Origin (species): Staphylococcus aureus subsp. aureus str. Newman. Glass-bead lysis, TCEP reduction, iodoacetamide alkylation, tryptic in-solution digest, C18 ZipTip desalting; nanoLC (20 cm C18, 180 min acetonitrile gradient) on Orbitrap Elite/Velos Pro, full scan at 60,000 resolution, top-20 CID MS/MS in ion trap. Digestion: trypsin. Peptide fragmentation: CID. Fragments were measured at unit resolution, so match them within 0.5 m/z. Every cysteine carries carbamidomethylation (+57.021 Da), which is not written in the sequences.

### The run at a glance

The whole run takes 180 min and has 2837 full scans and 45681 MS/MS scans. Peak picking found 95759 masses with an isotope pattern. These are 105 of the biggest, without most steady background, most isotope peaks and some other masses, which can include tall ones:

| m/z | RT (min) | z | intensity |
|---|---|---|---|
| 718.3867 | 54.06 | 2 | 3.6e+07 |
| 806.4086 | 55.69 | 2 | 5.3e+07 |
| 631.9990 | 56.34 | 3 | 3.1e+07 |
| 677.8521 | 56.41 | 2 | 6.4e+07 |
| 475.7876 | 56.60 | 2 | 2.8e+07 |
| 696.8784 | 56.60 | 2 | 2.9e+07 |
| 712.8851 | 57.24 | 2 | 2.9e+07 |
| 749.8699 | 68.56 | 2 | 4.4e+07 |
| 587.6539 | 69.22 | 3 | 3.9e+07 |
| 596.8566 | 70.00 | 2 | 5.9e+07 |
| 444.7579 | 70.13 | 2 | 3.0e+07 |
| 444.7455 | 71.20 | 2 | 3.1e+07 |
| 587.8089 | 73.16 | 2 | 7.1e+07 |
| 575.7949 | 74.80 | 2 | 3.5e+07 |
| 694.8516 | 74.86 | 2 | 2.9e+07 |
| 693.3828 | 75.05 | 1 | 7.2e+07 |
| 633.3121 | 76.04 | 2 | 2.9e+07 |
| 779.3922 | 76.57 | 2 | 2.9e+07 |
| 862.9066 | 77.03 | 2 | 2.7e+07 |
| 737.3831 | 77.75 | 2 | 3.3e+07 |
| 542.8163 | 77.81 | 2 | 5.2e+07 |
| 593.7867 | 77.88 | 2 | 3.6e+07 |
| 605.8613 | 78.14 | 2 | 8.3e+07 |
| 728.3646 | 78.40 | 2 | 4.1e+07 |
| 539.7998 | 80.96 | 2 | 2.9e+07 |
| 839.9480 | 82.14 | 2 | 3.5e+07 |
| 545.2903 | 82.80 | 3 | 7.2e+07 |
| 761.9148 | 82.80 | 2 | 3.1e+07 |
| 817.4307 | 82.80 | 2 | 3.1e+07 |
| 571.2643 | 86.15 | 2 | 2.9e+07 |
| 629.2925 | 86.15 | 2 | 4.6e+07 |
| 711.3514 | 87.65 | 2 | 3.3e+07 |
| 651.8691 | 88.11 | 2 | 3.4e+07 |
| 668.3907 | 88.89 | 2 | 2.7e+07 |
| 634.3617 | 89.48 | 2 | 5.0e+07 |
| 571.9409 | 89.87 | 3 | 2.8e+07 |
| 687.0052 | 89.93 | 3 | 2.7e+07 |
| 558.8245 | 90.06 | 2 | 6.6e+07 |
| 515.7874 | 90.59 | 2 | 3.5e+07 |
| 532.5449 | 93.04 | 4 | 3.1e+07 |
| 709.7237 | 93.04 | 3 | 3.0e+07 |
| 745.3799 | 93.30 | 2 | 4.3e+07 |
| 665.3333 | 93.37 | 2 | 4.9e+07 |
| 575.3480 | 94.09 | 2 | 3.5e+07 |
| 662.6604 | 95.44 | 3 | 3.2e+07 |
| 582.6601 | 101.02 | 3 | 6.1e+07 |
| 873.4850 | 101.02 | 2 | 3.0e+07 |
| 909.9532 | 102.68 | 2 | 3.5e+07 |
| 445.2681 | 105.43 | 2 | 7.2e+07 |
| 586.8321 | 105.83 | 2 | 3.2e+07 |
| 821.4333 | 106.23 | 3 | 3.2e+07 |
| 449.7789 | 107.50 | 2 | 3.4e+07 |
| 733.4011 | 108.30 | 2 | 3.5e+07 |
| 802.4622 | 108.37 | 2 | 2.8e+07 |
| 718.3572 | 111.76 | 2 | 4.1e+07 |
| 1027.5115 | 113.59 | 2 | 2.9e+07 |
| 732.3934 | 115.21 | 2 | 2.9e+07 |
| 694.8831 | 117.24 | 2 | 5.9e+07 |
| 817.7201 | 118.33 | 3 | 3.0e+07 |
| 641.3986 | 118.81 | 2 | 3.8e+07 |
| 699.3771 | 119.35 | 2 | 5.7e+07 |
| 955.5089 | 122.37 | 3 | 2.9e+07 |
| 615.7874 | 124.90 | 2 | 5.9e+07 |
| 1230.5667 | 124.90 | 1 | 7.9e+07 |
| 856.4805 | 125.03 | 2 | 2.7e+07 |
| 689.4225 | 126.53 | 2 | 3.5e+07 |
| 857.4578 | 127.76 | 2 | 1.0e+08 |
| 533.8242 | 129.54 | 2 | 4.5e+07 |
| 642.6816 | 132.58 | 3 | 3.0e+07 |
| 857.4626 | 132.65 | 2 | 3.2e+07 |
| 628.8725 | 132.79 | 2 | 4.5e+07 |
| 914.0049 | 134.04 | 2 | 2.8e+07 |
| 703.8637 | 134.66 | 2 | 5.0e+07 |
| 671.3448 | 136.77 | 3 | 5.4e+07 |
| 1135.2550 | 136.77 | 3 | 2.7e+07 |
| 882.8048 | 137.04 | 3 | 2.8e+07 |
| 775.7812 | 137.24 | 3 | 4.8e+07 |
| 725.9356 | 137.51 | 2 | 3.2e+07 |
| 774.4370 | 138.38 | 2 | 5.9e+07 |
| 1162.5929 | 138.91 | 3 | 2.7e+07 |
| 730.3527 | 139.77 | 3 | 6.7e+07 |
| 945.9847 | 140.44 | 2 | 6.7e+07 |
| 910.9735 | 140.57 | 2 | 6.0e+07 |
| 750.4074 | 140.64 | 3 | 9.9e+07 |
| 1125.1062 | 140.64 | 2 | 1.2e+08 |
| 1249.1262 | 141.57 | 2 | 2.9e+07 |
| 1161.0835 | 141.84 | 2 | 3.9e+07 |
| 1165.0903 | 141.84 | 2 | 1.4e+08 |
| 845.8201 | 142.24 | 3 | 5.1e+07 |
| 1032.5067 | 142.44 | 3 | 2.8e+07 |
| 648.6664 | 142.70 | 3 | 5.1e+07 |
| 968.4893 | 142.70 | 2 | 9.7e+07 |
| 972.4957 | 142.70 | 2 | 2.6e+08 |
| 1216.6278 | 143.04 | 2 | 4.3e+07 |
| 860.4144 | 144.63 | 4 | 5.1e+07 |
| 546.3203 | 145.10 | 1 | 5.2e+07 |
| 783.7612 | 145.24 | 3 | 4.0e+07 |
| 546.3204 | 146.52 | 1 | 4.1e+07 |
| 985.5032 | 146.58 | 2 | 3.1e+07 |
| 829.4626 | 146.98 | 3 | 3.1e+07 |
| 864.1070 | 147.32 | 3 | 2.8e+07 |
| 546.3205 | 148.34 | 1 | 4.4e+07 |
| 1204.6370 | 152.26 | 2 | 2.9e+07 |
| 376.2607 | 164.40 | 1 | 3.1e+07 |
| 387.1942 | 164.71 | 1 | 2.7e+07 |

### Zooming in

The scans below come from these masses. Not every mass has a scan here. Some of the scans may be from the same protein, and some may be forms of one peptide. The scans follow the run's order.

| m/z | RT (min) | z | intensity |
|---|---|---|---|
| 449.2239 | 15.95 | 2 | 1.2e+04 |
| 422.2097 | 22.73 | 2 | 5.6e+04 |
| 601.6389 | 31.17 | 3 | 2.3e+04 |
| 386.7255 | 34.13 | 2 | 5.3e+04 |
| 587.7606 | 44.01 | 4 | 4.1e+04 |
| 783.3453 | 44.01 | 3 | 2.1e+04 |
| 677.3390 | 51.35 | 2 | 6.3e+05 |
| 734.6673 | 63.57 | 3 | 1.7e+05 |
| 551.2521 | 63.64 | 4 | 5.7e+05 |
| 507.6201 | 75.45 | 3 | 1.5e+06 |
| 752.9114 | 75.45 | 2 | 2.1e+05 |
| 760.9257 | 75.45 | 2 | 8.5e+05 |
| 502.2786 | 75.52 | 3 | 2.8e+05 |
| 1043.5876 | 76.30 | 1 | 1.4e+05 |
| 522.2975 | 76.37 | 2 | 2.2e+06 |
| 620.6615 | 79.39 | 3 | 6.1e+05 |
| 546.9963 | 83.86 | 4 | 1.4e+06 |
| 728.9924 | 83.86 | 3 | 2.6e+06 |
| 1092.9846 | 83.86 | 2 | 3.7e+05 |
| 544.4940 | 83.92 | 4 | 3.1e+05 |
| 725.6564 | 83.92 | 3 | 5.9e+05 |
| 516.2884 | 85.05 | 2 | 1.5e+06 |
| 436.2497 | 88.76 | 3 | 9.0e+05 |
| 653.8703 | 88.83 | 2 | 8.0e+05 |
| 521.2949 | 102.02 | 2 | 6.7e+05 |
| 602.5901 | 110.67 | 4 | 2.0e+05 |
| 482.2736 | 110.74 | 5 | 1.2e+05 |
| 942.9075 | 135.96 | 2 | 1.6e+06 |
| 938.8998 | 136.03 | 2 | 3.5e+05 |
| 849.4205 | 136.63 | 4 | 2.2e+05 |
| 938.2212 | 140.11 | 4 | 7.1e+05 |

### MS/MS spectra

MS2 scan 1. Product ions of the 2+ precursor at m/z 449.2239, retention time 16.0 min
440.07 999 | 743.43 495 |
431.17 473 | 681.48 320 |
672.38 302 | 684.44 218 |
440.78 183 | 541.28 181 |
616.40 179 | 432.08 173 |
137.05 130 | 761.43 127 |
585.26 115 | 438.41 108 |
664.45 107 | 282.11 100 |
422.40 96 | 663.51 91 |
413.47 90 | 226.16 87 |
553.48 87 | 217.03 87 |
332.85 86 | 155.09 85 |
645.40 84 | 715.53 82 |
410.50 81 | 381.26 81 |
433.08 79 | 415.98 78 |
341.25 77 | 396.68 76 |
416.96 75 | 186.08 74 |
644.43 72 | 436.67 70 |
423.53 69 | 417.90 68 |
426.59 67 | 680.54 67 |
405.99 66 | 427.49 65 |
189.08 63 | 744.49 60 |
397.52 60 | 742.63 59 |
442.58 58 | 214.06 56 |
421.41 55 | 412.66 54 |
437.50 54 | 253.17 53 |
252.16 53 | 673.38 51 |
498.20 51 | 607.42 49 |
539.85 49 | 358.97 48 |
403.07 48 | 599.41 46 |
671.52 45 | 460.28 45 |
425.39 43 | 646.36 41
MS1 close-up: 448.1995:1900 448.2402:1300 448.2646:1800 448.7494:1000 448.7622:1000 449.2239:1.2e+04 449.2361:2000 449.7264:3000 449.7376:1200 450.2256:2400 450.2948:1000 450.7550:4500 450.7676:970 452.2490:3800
Fragment matches: p-H2O++ = 440.07, b6+ = 743.43, b5+ = 672.38, b4+ = 541.28, y5+ = 616.40, y1-H2O+ = 137.05, b2+ = 282.11, y2+ = 226.16, y1+ = 155.09, b6+ isotope = 744.49, b5+ isotope = 673.38, y5-NH3+ = 599.41
Interpretation: R[Label:13C(6)15N(4)]DQMMAK[Label:13C(6)15N(2)]
Chance of being right: 98%
Lower-ranked matches: none in contention

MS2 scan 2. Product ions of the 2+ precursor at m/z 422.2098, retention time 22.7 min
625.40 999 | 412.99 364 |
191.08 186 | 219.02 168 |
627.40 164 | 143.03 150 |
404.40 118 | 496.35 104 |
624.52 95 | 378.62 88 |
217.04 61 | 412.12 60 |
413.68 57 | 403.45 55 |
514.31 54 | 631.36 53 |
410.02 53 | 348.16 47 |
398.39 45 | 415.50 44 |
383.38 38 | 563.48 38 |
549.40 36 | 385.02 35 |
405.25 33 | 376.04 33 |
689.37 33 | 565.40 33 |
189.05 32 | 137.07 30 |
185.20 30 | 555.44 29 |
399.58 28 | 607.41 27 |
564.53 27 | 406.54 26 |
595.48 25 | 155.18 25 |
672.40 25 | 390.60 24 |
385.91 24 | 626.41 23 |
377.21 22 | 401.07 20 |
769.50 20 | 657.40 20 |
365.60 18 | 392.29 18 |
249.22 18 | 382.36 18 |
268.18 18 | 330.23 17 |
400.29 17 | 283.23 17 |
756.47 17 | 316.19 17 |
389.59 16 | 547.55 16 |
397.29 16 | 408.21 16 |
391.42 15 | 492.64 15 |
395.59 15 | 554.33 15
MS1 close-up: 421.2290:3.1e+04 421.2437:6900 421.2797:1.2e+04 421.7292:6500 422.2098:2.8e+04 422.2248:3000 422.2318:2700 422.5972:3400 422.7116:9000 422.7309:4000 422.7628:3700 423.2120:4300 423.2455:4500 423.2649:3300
Fragment matches: y5+ = 625.40, p-H2O++ = 412.99, a2+ = 191.08, b2+ = 219.02, y4+ = 496.35, y6++ = 378.62, b3+ = 348.16, b6+ = 689.37, y1-H2O+ = 137.07, y5-H2O+ = 607.41, y1+ = 155.18, b6-NH3+ = 672.40, y5+ isotope = 626.41
Interpretation: SMENNIK[Label:13C(6)15N(2)]
Chance of being right: 99%
Lower-ranked matches: none in contention

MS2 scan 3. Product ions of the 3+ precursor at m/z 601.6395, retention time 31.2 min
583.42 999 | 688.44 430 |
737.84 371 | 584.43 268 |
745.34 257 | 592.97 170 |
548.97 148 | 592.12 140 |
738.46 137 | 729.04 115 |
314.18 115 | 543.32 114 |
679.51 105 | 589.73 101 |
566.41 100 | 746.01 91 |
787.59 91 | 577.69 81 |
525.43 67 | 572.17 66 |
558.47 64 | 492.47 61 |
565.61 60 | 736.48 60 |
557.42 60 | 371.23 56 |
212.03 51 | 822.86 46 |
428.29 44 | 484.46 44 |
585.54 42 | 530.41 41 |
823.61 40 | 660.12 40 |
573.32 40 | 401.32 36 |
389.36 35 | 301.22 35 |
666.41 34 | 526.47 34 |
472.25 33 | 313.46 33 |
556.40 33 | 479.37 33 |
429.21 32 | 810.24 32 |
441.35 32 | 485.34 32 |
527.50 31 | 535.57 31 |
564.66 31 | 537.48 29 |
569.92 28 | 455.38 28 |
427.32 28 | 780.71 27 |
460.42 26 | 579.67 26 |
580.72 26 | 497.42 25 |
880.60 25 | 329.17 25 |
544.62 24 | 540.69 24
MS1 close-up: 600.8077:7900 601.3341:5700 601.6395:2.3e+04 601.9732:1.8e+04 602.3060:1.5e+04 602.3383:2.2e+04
Fragment matches: y12++ = 688.44, y13++ = 737.84, b15++ = 745.34, b12-H2O++ = 592.97, y15+++ = 548.97, y13-H2O++ or y6+ = 729.04, y2+ = 314.18, y14++ = 787.59, b5+ = 428.29, b4+ = 329.17
Interpretation: ASAVVGTHTHIQTADER[Label:13C(6)15N(4)]
Chance of being right: 99%
Lower-ranked matches: none in contention

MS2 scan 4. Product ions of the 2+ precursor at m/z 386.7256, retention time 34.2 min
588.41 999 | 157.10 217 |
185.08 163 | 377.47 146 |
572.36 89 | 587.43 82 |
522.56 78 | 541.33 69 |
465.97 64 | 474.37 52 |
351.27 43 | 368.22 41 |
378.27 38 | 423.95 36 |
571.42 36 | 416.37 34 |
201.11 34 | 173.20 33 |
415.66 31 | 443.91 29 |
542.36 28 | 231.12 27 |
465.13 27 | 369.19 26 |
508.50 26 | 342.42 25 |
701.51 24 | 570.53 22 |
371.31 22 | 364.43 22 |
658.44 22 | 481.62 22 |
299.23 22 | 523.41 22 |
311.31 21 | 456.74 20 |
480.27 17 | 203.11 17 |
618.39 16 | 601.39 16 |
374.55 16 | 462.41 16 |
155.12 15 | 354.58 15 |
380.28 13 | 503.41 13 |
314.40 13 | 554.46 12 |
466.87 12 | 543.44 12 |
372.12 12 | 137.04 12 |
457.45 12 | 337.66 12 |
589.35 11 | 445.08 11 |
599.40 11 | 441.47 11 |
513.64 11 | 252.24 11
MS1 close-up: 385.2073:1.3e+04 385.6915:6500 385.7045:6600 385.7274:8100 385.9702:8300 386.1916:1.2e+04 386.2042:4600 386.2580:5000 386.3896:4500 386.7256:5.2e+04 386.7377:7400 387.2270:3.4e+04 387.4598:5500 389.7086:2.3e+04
Fragment matches: y5+ = 588.41, a2+ = 157.10, b2+ = 185.08, p-H2O++ = 377.47, y4+ = 474.37, y5-NH3+ = 571.42, y6+ = 701.51, b3+ = 299.23, y3+ = 311.31, y5+ isotope = 589.35
Interpretation: AINYGVK[Label:13C(6)15N(2)]
Chance of being right: 99%
Lower-ranked matches: none in contention

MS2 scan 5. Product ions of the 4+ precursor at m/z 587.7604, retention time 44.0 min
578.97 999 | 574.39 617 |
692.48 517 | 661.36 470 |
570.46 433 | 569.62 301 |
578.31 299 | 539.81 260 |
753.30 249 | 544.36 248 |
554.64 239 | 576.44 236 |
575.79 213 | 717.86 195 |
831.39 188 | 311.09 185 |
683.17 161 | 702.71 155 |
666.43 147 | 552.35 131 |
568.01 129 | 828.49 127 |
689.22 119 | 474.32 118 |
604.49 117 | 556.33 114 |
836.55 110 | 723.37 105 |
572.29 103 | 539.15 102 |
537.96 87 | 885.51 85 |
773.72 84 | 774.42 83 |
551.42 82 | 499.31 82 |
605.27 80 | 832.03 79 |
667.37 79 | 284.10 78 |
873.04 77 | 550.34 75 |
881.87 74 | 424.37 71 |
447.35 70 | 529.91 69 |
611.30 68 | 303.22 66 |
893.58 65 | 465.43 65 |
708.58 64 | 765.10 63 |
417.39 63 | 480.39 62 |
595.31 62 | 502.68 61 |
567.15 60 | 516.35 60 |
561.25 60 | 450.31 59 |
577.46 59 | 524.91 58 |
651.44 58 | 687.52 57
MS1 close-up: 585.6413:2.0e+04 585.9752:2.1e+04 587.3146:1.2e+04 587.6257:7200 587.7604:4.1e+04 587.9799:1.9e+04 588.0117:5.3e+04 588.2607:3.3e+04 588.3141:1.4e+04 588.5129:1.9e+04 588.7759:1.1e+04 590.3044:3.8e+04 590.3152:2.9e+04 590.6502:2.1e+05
Fragment matches: b5+ = 574.39, b12++ = 692.48, b14++ = 831.39, b18+++ = 689.22, b13++ = 773.72, y4+ = 499.31, y2+ = 284.10, b15++ = 881.87, y6+ = 687.52
Interpretation: SHGYEHHGFTTEYDTSSQVR[Label:13C(6)15N(4)]
Chance of being right: 98%
Lower-ranked matches: none in contention

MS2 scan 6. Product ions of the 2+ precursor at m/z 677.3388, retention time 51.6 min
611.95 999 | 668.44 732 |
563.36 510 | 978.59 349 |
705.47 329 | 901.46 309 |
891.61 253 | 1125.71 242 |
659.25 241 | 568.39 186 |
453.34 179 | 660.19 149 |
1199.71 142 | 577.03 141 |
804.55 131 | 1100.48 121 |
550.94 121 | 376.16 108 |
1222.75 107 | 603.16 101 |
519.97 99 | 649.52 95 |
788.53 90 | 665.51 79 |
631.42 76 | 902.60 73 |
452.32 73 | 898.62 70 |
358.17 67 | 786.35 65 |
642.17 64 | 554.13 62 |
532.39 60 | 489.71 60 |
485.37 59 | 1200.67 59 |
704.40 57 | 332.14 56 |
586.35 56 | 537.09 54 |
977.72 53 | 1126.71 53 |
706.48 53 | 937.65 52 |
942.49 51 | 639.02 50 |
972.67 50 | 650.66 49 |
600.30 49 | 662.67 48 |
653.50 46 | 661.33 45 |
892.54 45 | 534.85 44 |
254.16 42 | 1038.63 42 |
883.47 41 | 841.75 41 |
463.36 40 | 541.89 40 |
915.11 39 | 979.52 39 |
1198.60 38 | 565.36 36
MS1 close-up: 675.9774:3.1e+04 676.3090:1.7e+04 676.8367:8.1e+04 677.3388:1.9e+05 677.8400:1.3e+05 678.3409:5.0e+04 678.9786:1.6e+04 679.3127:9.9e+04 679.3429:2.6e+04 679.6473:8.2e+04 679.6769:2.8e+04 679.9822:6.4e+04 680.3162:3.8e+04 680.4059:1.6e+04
Fragment matches: y11++ = 611.95, p-H2O++ = 668.44, y10++ = 563.36, y9+ = 978.59, y6+ = 705.47, b8+ = 901.46, y8+ = 891.61, y10+ = 1125.71, y5+ = 568.39, y4+ = 453.34, b11+ = 1199.71, y7+ = 804.55, b10+ = 1100.48, b10++ = 550.94, b3+ = 376.16, y11+ = 1222.75, b6+ = 649.52, b6-H2O+ = 631.42, b8+ isotope = 902.60, b3-H2O+ = 358.17, b5-H2O+ = 532.39, b11+ isotope = 1200.67, y10+ isotope = 1126.71, y6+ isotope = 706.48, b6+ isotope = 650.66, y8+ isotope = 892.54, y2+ = 254.16, b8-H2O+ = 883.47, b4+ = 463.36, y9+ isotope = 979.52
Interpretation: MPFSSVHDAQVK[Label:13C(6)15N(2)]
Chance of being right: 99%
Lower-ranked matches: none in contention

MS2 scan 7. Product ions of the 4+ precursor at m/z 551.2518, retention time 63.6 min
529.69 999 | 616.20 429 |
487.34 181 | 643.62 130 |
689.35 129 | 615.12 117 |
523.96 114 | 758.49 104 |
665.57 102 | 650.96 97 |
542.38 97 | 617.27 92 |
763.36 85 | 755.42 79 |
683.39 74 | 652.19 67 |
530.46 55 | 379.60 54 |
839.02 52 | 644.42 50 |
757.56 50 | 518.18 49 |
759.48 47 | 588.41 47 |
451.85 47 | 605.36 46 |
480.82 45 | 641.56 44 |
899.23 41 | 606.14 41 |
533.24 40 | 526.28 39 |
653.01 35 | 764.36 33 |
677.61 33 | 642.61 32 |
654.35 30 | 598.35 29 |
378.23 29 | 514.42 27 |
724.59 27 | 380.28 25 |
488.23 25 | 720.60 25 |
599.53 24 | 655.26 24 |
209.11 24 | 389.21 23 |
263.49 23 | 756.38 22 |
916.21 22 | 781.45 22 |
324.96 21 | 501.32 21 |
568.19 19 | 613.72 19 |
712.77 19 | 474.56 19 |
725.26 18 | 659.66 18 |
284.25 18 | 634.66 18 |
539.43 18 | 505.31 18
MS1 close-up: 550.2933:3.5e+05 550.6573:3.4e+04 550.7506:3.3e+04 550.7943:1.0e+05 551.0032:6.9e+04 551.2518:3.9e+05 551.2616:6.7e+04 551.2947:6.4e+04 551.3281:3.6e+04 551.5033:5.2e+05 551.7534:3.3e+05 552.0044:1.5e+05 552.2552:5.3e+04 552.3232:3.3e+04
Fragment matches: y13+++ = 529.69, b5+ = 616.20, y8++ = 487.34, y11-H2O++ = 643.62, y17+++ = 689.35, b10++ = 615.12, y13-H2O+++ or y13-NH3+++ = 523.96, y16+++ = 665.57, b11++ = 650.96, b5+ isotope = 617.27, b6+ = 763.36, y6+ = 755.42, b14++ = 839.02, y4+ = 526.28, b6+ isotope = 764.36, b5-H2O+ = 598.35, y12++ = 720.60, b2+ = 209.11, y3+ = 389.21, y6+ isotope = 756.38, y15++ = 916.21, b13++ = 781.45, b4+ = 501.32
Interpretation: HAYEDFK[Label:13C(6)15N(2)]QSDAFNDHFSK[Label:13C(6)15N(2)]
Chance of being right: 99%
Lower-ranked matches: none in contention

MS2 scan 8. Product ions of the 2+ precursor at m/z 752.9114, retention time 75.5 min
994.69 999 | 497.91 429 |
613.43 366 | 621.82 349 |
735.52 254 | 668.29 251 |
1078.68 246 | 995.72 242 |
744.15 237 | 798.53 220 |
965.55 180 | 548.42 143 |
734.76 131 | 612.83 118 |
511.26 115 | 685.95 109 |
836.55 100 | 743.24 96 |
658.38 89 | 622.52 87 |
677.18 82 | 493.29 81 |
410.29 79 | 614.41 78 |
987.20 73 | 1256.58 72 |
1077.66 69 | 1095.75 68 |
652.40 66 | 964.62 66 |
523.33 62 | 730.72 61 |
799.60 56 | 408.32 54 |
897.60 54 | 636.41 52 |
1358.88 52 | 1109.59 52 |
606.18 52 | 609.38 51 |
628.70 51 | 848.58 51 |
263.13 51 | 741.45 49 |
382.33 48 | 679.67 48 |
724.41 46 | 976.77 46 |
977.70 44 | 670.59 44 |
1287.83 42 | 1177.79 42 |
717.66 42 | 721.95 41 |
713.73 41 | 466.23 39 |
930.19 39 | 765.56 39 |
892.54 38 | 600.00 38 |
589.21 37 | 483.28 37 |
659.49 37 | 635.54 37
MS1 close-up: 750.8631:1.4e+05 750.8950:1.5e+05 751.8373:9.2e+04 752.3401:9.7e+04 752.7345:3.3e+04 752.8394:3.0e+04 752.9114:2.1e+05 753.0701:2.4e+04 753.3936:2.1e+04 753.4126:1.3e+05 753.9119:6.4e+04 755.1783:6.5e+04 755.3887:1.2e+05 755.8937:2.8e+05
Fragment matches: y10+ = 994.69, y10++ = 497.91, y6+ = 613.43, y12++ = 621.82, y11-NH3+ = 1078.68, y10+ isotope = 995.72, p-H2O++ = 744.15, y8+ = 798.53, y11++ = 548.42, y12-H2O++ = 612.83, b4+ = 511.26, b4-H2O+ = 493.29, b3+ = 410.29, y6+ isotope = 614.41, y11-H2O+ = 1077.66, y11+ = 1095.75, y8+ isotope = 799.60, y9+ = 897.60, b13+ = 1358.88, b2+ = 263.13, y7+ = 741.45, a3+ = 382.33, y7-NH3+ = 724.41, b12+ = 1287.83, b8+ = 892.54, a4+ = 483.28
Interpretation: FDFTPVGKPANIAK
Chance of being right: 99%
Lower-ranked matches: none in contention

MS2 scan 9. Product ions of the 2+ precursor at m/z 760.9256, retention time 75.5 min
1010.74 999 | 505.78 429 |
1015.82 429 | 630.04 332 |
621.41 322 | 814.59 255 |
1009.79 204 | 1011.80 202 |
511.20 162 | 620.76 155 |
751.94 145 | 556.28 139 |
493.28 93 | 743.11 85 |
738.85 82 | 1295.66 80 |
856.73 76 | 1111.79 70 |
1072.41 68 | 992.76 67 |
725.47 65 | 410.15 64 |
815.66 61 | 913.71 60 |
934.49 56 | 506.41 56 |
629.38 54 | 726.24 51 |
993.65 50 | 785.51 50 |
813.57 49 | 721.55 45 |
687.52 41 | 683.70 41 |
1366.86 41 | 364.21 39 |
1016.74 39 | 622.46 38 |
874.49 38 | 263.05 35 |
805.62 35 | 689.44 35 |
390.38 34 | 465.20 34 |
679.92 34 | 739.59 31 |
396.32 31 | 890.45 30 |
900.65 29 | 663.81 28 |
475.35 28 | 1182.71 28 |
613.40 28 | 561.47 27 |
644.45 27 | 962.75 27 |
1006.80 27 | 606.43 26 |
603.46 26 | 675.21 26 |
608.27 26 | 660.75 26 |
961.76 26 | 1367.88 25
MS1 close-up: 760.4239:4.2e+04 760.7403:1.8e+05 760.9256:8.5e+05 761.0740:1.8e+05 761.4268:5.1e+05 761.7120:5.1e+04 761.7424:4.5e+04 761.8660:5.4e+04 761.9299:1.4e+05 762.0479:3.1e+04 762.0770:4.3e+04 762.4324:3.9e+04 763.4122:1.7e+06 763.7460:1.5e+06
Against scan 8, the neutral mass is about 16.03 Da heavier. Recurring here: that scan's b2+, b3+ and b4+. Moved by the same mass, divided by the ion's charge: that scan's y8+ to 814.59, y9+ to 913.71, y10+ to 1010.74, y10++ to 505.78, y11+ to 1111.79.
Fragment matches: y10+ = 1010.74, y10++ = 505.78, y12++ = 630.04, y6+ = 621.41, y8+ = 814.59, y10+ isotope = 1011.80, b4+ = 511.20, p-H2O++ = 751.94, y11++ = 556.28, b4-H2O+ = 493.28, b12+ = 1295.66, y11+ = 1111.79, b3+ = 410.15, y8+ isotope = 815.66, y9+ = 913.71, y13++ = 687.52, b13+ = 1366.86, y6+ isotope = 622.46, b2+ = 263.05, b6-H2O+ = 689.44, b8+ = 900.65, b11+ = 1182.71, y6-H2O+ = 603.46, b5+ = 608.27, b13+ isotope = 1367.88
Interpretation: FDFTPVGK[Label:13C(6)15N(2)]PANIAK[Label:13C(6)15N(2)]
Chance of being right: 99%
Lower-ranked matches: none in contention

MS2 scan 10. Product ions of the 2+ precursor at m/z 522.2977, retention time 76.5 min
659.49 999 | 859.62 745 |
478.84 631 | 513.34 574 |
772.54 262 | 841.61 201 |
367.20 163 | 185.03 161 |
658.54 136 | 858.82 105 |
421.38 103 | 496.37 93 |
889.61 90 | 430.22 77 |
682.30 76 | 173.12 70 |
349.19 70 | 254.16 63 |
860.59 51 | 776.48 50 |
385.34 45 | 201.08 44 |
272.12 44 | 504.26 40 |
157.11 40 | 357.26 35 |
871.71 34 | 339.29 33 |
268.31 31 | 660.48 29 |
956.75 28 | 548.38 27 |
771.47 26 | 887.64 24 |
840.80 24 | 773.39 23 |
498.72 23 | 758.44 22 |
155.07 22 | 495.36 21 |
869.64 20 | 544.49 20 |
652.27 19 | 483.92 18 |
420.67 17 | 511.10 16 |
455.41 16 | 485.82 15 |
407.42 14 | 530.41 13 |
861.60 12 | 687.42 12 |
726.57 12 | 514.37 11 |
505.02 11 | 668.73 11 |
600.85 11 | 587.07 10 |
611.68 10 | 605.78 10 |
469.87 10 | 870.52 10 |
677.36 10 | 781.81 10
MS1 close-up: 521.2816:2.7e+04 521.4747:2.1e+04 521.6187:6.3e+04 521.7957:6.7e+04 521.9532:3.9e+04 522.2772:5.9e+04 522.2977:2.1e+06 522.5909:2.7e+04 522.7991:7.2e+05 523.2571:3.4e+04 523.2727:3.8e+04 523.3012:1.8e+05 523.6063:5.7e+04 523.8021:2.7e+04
Fragment matches: y5+ = 659.49, y7+ = 859.62, y8++ = 478.84, p-H2O++ = 513.34, y6+ = 772.54, y7-H2O+ = 841.61, b4-H2O+ or y3+ = 367.20, b2+ = 185.03, y7-H2O++ = 421.38, y4+ = 496.37, b8+ = 889.61, b3-H2O+ = 254.16, y7+ isotope = 860.59, b7+ = 776.48, b4+ = 385.34, b3+ = 272.12, a2+ = 157.11, a4+ = 357.26, y2+ = 268.31, y5+ isotope = 660.48, y8+ = 956.75, b5+ = 548.38, y6+ isotope = 773.39, b7-H2O+ = 758.44, y1+ = 155.07, b6+ = 677.36
Interpretation: SPSIYEVIK[Label:13C(6)15N(2)]
Chance of being right: 99%
Lower-ranked matches: none in contention

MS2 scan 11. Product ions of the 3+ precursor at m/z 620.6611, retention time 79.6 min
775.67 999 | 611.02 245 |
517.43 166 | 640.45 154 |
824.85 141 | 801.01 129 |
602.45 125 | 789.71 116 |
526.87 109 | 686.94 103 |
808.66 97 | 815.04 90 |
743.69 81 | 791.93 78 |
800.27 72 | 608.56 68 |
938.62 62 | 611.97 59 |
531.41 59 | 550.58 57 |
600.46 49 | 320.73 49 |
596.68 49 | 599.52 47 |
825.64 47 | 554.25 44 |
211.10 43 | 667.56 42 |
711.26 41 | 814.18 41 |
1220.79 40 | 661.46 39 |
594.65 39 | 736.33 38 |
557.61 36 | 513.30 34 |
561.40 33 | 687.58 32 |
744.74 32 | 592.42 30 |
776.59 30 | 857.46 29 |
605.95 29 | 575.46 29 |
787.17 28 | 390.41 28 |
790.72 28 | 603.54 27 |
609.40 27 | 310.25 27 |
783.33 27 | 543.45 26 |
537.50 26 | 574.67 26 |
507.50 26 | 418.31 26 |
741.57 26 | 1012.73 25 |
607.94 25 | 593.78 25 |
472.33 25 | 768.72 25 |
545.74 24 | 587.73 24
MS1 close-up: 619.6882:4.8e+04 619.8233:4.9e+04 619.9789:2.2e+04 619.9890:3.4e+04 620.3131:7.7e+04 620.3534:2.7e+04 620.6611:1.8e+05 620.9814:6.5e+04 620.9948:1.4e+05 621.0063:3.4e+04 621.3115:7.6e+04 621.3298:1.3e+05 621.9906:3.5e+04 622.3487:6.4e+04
Fragment matches: b11++ = 611.02, y6+ = 640.45, y15++ = 824.85, y10++ = 526.87, b7+ = 808.66, y11++ = 600.46, y7+ = 711.26, b11+ = 1220.79, b6+ = 661.46, b10++ = 575.46, y5+ = 543.45, y14++ = 741.57
Interpretation: LVR[Label:13C(6)15N(4)]PANFPDEAPGIGMR[Label:13C(6)15N(4)]
Chance of being right: 99%
Lower-ranked matches: none in contention

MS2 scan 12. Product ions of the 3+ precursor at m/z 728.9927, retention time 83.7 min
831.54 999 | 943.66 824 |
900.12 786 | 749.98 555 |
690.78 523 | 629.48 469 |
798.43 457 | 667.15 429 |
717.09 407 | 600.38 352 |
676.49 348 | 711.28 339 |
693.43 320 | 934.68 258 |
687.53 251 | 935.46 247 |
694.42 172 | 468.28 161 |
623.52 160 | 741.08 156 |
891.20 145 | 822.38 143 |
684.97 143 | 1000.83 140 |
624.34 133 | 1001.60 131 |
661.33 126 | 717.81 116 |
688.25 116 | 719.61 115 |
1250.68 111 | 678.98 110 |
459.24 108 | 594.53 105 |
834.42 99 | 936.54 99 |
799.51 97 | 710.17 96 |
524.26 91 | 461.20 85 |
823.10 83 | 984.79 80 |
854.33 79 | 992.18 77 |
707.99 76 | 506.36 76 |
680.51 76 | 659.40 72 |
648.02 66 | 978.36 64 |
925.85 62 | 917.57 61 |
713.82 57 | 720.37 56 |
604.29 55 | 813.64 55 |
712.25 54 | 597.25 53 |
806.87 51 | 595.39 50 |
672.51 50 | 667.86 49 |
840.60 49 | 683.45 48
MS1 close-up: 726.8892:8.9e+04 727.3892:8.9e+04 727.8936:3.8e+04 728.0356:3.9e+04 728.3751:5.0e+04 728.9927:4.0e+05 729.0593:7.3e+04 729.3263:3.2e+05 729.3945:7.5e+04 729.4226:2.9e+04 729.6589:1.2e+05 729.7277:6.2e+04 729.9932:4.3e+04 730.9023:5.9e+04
Fragment matches: y14++ = 831.54, y16++ = 943.66, y15++ = 900.12, y13++ = 749.98, y18+++ = 690.78, y16+++ = 629.48, y6+ = 798.43, y17+++ = 667.15, y15+++ = 600.38, y12++ = 676.49, y5+ = 711.28, y16-H2O++ = 934.68, b6+ = 687.53, y7++ = 468.28, y13-H2O++ = 741.08, b18++ = 1000.83, b12+ = 1250.68, b7+ = 834.42, y6+ isotope = 799.51, b5+ = 524.26, y3+ = 461.20, b5-H2O+ = 506.36, a6+ = 659.40, y11++ = 648.02, b9+ = 978.36, y7-H2O+ = 917.57, y10++ = 604.29, y5+ isotope = 712.25
Interpretation: DALSHYFGSSGQHSSYFER[Label:13C(6)15N(4)]
Chance of being right: 99%
Lower-ranked matches: none in contention

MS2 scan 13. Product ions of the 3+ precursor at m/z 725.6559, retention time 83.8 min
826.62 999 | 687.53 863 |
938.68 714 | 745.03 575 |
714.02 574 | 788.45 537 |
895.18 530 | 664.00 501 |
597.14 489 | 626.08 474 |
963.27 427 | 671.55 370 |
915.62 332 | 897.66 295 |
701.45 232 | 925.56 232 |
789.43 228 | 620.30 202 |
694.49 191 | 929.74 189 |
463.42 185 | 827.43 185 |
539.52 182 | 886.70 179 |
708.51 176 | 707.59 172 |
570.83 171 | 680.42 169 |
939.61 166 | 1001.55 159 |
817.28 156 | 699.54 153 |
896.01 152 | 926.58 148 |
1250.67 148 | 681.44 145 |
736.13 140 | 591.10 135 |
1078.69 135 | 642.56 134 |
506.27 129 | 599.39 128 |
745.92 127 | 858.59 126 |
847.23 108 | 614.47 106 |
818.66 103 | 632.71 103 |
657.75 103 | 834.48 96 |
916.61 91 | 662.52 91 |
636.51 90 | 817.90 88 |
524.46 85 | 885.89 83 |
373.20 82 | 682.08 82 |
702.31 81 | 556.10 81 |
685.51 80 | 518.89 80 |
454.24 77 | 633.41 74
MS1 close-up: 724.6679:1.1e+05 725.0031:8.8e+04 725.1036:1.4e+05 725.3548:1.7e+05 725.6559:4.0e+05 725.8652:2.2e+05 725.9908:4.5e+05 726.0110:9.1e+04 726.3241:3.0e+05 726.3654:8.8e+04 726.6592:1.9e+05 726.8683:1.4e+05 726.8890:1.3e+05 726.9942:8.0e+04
Relative to scan 12, this peptide measures about 10.01 Da lighter. Shared peaks include scan 12's b7+ and b12+. Shifted by that mass, divided by the ion's charge: that scan's y5+ to 701.45, y6+ to 788.45, y10++ to 599.39, y12++ to 671.55, y13++ to 745.03.
Fragment matches: y14++ = 826.62, b6+ or y18+++ = 687.53, y16++ = 938.68, y13++ = 745.03, y6+ = 788.45, y15++ = 895.18, y17+++ = 664.00, y15+++ = 597.14, b12++ = 626.08, y12++ = 671.55, y5+ = 701.45, y7+ = 925.56, y6+ isotope = 789.43, b13++ = 694.49, y7++ or b13+++ = 463.42, y7+ isotope = 926.58, b12+ = 1250.67, b5-H2O+ = 506.27, y10++ = 599.39, y4+ = 614.47, b7+ = 834.48, b5+ or b10-H2O++ = 524.46, y5+ isotope = 702.31, y9++ = 556.10, b13-H2O++ = 685.51, y7-H2O++ = 454.24
Interpretation: DALSHYFGSSGQHSSYFER
Chance of being right: 99%
Lower-ranked matches: none in contention

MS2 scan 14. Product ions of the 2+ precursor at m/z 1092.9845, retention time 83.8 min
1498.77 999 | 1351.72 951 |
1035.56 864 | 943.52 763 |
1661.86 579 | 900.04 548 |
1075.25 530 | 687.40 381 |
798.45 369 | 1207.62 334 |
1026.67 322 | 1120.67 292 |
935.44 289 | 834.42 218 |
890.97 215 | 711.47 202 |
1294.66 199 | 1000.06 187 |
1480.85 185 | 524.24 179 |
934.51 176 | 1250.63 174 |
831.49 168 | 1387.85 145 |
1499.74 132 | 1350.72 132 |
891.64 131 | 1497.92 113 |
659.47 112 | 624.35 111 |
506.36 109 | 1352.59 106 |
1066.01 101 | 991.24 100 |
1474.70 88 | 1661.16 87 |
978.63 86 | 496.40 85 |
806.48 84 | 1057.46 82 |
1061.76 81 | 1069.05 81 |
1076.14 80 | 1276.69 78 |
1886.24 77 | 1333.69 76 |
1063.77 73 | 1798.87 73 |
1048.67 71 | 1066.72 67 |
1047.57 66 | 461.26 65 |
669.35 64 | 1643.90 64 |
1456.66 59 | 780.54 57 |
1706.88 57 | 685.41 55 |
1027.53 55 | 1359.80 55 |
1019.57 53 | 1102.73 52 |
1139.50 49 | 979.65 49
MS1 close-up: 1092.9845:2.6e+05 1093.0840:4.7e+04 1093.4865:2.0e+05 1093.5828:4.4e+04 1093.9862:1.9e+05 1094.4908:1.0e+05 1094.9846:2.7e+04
Same neutral mass as scan 12, at another charge and at about the same time. Recurring here: scan 12's b9+, b12+, y3+, y5+, y6+, y14++, y15++ and y16++.
Fragment matches: y13+ = 1498.77, y12+ = 1351.72, y18++ = 1035.56, y16++ = 943.52, y14+ = 1661.86, y15++ = 900.04, b6+ = 687.40, y6+ = 798.45, y10+ = 1207.62, y18-H2O++ = 1026.67, y9+ = 1120.67, y7+ = 935.44, b7+ = 834.42, y15-H2O++ = 890.97, y5+ = 711.47, y11+ = 1294.66, y17++ = 1000.06, b5+ = 524.24, y16-H2O++ = 934.51, b12+ = 1250.63, y14++ = 831.49, y13+ isotope = 1499.74, a6+ = 659.47, y4+ = 624.35, b5-H2O+ = 506.36, y12+ isotope = 1352.59, y17-H2O++ = 991.24, b14+ = 1474.70, b9+ = 978.63, a5+ = 496.40, a7+ = 806.48, y11-H2O+ = 1276.69, y12-H2O+ = 1333.69, y15+ = 1798.87, b10-H2O+ = 1047.57, y3+ = 461.26, b6-H2O+ = 669.35, y14-H2O+ = 1643.90, b14-H2O+ = 1456.66, y6-H2O+ = 780.54, b16-H2O+ = 1706.88, a13+ = 1359.80, b9+ isotope = 979.65
Interpretation: DALSHYFGSSGQHSSYFER[Label:13C(6)15N(4)]
Chance of being right: 99%
Lower-ranked matches: none in contention

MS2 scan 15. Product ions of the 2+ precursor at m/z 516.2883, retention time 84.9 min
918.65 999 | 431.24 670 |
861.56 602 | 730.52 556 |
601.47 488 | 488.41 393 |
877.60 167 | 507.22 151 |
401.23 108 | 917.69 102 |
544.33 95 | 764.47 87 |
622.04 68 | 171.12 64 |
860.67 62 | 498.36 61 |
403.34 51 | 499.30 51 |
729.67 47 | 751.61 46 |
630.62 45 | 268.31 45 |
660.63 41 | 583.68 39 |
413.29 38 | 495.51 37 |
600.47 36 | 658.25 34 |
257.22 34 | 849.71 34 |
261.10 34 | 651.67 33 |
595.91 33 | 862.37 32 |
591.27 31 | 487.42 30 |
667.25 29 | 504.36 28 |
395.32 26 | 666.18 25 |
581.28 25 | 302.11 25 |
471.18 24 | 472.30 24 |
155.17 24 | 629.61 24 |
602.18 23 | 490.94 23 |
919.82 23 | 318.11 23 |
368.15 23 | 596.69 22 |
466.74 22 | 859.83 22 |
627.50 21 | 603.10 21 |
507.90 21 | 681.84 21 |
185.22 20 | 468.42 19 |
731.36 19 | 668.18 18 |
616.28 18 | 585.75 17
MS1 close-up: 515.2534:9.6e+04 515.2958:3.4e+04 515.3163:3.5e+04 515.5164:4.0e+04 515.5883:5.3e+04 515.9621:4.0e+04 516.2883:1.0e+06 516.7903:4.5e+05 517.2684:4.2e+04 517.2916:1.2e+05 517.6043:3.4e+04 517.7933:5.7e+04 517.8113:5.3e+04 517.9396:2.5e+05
Fragment matches: y8+ = 918.65, y7+ = 861.56, y6+ = 730.52, y5+ = 601.47, y4+ = 488.41, b8+ = 877.60, p-H2O++ = 507.22, b5+ = 544.33, b7+ = 764.47, b2+ = 171.12, y2+ = 268.31, y7+ isotope = 862.37, y1+ = 155.17, y8+ isotope = 919.82, y6+ isotope = 731.36
Interpretation: IGMELGYIK[Label:13C(6)15N(2)]
Chance of being right: 99%
Lower-ranked matches: none in contention

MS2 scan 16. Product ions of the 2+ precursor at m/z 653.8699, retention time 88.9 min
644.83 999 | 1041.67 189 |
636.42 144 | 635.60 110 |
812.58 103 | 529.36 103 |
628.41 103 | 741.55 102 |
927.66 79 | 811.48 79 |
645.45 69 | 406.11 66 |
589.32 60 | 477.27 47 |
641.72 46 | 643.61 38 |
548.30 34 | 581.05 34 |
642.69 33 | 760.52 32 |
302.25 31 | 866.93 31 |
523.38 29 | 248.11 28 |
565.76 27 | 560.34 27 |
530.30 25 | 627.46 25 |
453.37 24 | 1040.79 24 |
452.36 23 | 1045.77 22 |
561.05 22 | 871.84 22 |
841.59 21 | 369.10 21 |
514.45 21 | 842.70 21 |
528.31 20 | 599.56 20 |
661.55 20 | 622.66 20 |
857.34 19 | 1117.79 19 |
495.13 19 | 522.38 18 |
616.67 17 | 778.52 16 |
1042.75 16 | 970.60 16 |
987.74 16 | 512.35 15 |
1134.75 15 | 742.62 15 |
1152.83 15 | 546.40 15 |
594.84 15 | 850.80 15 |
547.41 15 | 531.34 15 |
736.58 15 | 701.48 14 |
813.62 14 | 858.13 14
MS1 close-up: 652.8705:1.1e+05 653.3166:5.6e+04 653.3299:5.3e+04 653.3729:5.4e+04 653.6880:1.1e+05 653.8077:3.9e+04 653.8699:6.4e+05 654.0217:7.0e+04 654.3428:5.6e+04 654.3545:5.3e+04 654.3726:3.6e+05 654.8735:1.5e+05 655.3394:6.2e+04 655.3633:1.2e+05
Fragment matches: p-H2O++ = 644.83, y9+ = 1041.67, y7+ = 812.58, y4+ = 529.36, y5+ = 628.41, y6+ = 741.55, y8+ = 927.66, b4-H2O+ = 477.27, b5-H2O+ = 548.30, b7-H2O+ = 760.52, y2+ = 302.25, y4+ isotope = 530.30, b7+ = 778.52, y9+ isotope = 1042.75, y6+ isotope = 742.62, y7+ isotope = 813.62
Interpretation: EK[Label:13C(6)15N(2)]NDALVNLFK[Label:13C(6)15N(2)]
Chance of being right: 99%
Lower-ranked matches: none in contention

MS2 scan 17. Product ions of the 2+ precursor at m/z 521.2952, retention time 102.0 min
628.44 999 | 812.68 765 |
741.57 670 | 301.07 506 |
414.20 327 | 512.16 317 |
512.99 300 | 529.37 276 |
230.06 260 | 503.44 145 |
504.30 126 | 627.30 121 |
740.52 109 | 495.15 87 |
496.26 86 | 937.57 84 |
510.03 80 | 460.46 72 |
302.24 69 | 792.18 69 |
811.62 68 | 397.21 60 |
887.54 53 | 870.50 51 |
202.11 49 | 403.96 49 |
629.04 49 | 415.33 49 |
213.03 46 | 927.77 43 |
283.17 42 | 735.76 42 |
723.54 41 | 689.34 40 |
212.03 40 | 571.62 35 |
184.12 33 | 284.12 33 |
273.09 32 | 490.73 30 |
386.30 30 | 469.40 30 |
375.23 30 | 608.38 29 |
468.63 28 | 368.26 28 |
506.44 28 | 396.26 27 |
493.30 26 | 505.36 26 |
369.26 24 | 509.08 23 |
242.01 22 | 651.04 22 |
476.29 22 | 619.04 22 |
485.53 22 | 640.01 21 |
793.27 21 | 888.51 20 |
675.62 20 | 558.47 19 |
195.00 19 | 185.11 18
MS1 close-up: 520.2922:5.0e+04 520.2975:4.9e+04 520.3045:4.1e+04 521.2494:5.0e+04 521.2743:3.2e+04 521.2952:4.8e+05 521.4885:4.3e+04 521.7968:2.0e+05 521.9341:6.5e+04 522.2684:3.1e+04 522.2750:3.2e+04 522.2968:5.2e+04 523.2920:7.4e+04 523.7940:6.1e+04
Relative to scan 16, this peptide measures about 265.15 Da lighter. Recurring here: that scan's y4+, y5+, y6+ and y7+.
Fragment matches: y5+ = 628.44, y7+ = 812.68, y6+ = 741.57, b3+ = 301.07, b4+ = 414.20, p-H2O++ = 512.16, y4+ = 529.37, b2+ = 230.06, b6+ = 627.30, b7+ = 740.52, b5-H2O+ = 495.15, b8+ = 887.54, b8-NH3+ = 870.50, a2+ = 202.11, b2-NH3+ = 213.03, b3-H2O+ = 283.17, b2-H2O+ = 212.03, a3+ = 273.09, b4-H2O+ = 396.26, b8+ isotope = 888.51
Interpretation: NDALVNLFK[Label:13C(6)15N(2)]
Chance of being right: 99%
Lower-ranked matches: none in contention

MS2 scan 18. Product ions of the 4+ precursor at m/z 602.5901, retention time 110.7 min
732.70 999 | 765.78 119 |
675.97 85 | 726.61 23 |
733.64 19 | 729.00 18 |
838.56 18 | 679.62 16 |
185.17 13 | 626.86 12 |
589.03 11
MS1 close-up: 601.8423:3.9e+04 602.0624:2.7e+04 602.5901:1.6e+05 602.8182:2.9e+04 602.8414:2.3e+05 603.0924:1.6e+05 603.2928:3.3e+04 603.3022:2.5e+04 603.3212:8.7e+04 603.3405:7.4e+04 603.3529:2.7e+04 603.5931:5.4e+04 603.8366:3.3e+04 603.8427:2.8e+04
Fragment matches: y20+++ = 732.70, y21+++ = 765.78, y18+++ = 675.97, y8+ = 838.56
Interpretation: IVGLFITHGHEDHIGGVPFLLK[Label:13C(6)15N(2)]
Chance of being right: 85%
Lower-ranked matches: none in contention

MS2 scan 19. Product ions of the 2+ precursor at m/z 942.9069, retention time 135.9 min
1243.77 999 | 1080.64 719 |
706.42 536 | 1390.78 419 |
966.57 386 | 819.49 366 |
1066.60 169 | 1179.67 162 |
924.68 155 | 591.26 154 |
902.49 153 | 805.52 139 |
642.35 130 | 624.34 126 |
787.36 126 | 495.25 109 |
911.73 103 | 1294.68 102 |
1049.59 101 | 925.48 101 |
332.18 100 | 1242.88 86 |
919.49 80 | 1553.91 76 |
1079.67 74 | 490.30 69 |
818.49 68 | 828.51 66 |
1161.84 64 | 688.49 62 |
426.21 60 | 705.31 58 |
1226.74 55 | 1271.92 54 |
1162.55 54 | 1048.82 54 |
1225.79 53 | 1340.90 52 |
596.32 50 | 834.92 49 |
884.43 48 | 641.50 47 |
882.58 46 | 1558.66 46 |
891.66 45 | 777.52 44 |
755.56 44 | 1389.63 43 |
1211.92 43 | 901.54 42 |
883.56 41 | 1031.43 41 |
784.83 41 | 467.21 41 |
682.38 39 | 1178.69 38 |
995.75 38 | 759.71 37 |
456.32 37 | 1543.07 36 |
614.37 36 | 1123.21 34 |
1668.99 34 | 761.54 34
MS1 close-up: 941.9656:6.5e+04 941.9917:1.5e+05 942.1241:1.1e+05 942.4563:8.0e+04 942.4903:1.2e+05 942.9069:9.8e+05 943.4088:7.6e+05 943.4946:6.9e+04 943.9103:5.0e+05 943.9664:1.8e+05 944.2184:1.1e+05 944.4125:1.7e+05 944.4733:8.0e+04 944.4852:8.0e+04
Fragment matches: y10+ = 1243.77, y9+ = 1080.64, y6+ = 706.42, y11+ = 1390.78, y8+ = 966.57, y7+ = 819.49, b8+ = 1066.60, b9+ = 1179.67, y5+ = 591.26, b7-NH3+ = 902.49, b6+ = 805.52, b5+ = 642.35, b5-H2O+ = 624.34, b6-H2O+ = 787.36, b4+ = 495.25, b10+ = 1294.68, b8-NH3+ = 1049.59, b3+ = 332.18, b7+ = 919.49, y12+ = 1553.91, y4+ = 490.30, y6-H2O+ = 688.49, y10-NH3+ = 1226.74, b9-NH3+ = 1162.55, y10-H2O+ = 1225.79, y13++ = 834.92, b12+ = 1558.66, b7-H2O+ = 901.54, a4+ = 467.21, a5+ = 614.37, y13+ = 1668.99
Interpretation: TDDYFYNFIDTYGDK[Label:13C(6)15N(2)]
Chance of being right: 99%
Lower-ranked matches: none in contention

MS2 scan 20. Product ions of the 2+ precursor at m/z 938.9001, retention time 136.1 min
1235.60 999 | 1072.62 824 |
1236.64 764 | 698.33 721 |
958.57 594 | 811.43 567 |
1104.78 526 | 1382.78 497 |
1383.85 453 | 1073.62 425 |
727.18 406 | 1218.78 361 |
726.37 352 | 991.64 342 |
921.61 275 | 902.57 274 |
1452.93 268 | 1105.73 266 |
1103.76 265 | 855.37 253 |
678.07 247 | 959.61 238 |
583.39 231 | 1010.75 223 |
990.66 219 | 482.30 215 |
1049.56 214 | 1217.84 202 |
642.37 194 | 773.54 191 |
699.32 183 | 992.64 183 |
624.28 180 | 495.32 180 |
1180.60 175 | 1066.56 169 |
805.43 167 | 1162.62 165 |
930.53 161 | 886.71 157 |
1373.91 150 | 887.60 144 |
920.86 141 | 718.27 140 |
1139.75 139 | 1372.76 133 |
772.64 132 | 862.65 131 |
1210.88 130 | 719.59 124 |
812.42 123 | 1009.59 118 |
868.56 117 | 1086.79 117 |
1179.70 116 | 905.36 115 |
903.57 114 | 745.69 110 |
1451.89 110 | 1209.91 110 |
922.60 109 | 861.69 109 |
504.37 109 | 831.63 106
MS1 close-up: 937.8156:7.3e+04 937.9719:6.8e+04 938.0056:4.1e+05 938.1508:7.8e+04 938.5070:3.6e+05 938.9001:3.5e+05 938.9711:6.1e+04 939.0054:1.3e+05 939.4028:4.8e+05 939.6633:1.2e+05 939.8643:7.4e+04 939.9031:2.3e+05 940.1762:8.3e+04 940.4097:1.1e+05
Against scan 19, the neutral mass is about 8.01 Da lighter. The peaks in common include that scan's b4+, b5+, b6+, b8+ and b9+. Shifted by that mass: that scan's y4+ to 482.30, y5+ to 583.39, y6+ to 698.33, y7+ to 811.43, y8+ to 958.57.
Fragment matches: y10+ = 1235.60, y9+ = 1072.62, y10+ isotope = 1236.64, y6+ = 698.33, y8+ = 958.57, y7+ = 811.43, y11+ = 1382.78, y11+ isotope = 1383.85, y9+ isotope = 1073.62, y8+ isotope = 959.61, y5+ = 583.39, y4+ = 482.30, b8-NH3+ = 1049.56, b5+ = 642.37, y12++ = 773.54, y6+ isotope = 699.32, b5-H2O+ = 624.28, b4+ = 495.32, b8+ = 1066.56, b6+ = 805.43, b9-NH3+ = 1162.62, y7+ isotope = 812.42, b9+ = 1179.70
Interpretation: TDDYFYNFIDTYGDK
Chance of being right: 99%
Lower-ranked matches: none in contention

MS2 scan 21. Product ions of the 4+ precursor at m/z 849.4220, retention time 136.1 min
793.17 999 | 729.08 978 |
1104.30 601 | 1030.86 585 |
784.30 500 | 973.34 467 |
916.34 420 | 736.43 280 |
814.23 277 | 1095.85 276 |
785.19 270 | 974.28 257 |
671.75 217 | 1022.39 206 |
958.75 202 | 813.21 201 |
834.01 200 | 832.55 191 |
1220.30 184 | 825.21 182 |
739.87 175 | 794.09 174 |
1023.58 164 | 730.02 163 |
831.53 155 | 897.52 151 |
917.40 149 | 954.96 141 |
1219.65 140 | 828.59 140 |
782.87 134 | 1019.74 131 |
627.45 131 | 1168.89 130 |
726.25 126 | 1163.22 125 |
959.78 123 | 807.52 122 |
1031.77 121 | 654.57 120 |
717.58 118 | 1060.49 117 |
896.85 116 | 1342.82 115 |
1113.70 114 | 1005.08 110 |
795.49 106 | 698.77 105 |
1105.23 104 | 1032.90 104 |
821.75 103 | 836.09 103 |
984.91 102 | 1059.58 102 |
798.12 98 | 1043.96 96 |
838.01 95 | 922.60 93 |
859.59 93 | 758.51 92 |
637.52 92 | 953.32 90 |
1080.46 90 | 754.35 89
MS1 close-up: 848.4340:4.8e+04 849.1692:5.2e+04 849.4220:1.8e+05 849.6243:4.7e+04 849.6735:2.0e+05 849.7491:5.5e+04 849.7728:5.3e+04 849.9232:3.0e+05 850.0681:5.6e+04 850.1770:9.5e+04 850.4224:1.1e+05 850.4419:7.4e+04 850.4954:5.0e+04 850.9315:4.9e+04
Fragment matches: y13++ = 793.17, y12++ = 729.08, y18++ = 1104.30, y17++ = 1030.86, y16++ = 973.34, y7+ or y15++ = 916.34, b13++ = 782.87, y19++ = 1168.89, y11+ = 1342.82, b9+ = 1059.58, b7+ = 859.59, b6+ = 758.51
Interpretation: MK[Label:13C(6)15N(2)]FTELTVTEFDNFVQNPSLESHYFQVK[Label:13C(6)15N(2)]
Chance of being right: 99%
Lower-ranked matches: none in contention

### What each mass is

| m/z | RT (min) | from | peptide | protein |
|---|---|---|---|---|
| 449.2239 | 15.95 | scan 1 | R[Label:13C(6)15N(4)]DQMMAK[Label:13C(6)15N(2)] | femB |
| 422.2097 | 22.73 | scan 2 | SMENNIK[Label:13C(6)15N(2)] | rnj1 |
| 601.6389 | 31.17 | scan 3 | ASAVVGTHTHIQTADER[Label:13C(6)15N(4)] | Uncharacterized protein (A0A0H3K7U2) |
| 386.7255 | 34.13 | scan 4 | AINYGVK[Label:13C(6)15N(2)] | femB |
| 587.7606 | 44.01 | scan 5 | SHGYEHHGFTTEYDTSSQVR[Label:13C(6)15N(4)] | femB |
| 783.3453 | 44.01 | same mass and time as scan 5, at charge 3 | SHGYEHHGFTTEYDTSSQVR[Label:13C(6)15N(4)] | femB |
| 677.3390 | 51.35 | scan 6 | MPFSSVHDAQVK[Label:13C(6)15N(2)] | Uncharacterized protein (A0A0H3KIR9) |
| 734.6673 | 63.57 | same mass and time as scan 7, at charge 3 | HAYEDFK[Label:13C(6)15N(2)]QSDAFNDHFSK[Label:13C(6)15N(2)] | traP |
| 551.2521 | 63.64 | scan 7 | HAYEDFK[Label:13C(6)15N(2)]QSDAFNDHFSK[Label:13C(6)15N(2)] | traP |
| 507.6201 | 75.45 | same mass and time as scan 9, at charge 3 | FDFTPVGK[Label:13C(6)15N(2)]PANIAK[Label:13C(6)15N(2)] | rnj1 |
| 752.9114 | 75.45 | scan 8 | FDFTPVGKPANIAK | rnj1 |
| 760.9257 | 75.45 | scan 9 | FDFTPVGK[Label:13C(6)15N(2)]PANIAK[Label:13C(6)15N(2)] | rnj1 |
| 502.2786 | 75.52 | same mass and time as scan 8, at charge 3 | FDFTPVGKPANIAK | rnj1 |
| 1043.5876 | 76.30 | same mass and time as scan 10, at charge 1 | SPSIYEVIK[Label:13C(6)15N(2)] | traP |
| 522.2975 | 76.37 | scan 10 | SPSIYEVIK[Label:13C(6)15N(2)] | traP |
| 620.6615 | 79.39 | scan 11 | LVR[Label:13C(6)15N(4)]PANFPDEAPGIGMR[Label:13C(6)15N(4)] | Uncharacterized protein (A0A0H3K7U2) |
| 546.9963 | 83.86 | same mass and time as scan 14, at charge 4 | DALSHYFGSSGQHSSYFER[Label:13C(6)15N(4)] | traP |
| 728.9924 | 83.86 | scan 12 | DALSHYFGSSGQHSSYFER[Label:13C(6)15N(4)] | traP |
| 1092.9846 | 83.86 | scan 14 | DALSHYFGSSGQHSSYFER[Label:13C(6)15N(4)] | traP |
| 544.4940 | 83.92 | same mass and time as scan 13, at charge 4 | DALSHYFGSSGQHSSYFER | traP |
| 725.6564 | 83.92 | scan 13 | DALSHYFGSSGQHSSYFER | traP |
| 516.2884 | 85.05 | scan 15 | IGMELGYIK[Label:13C(6)15N(2)] | rnj1 |
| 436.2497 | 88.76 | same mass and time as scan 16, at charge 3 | EK[Label:13C(6)15N(2)]NDALVNLFK[Label:13C(6)15N(2)] | femB |
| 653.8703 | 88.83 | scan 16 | EK[Label:13C(6)15N(2)]NDALVNLFK[Label:13C(6)15N(2)] | femB |
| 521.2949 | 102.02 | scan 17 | NDALVNLFK[Label:13C(6)15N(2)] | femB |
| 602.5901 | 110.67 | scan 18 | IVGLFITHGHEDHIGGVPFLLK[Label:13C(6)15N(2)] | rnj1 |
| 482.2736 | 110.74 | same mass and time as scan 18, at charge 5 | IVGLFITHGHEDHIGGVPFLLK[Label:13C(6)15N(2)] | rnj1 |
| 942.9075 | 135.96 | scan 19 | TDDYFYNFIDTYGDK[Label:13C(6)15N(2)] | femB |
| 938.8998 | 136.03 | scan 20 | TDDYFYNFIDTYGDK | femB |
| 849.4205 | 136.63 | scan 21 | MK[Label:13C(6)15N(2)]FTELTVTEFDNFVQNPSLESHYFQVK[Label:13C(6)15N(2)] | femB |
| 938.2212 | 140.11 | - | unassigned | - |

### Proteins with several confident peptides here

- Scans 1, 4, 5, 16, 17, 19, 20 and 21: 7 peptides of Aminoacyltransferase FemB (femB, P0A0A8). These scans cover residues 1-28, 127-157, 187-193, 222-236 and 264-270 of its 419 residues.
- Scans 2, 8, 9, 15 and 18: 4 peptides of Ribonuclease J 1 (rnj1, Q99V09). These scans cover residues 67-88, 167-180 and 258-273 of its 565 residues.
- Scans 3 and 11: 2 peptides of Uncharacterized protein (NWMN_1197, A0A0H3K7U2). These scans cover residues 85-101 and 168-184 of its 265 residues.
- Scans 7, 10, 12, 13 and 14: 3 peptides of Signal transduction protein TRAP (traP, Q7A2Q4). These scans cover residues 49-57 and 124-160 of its 167 residues.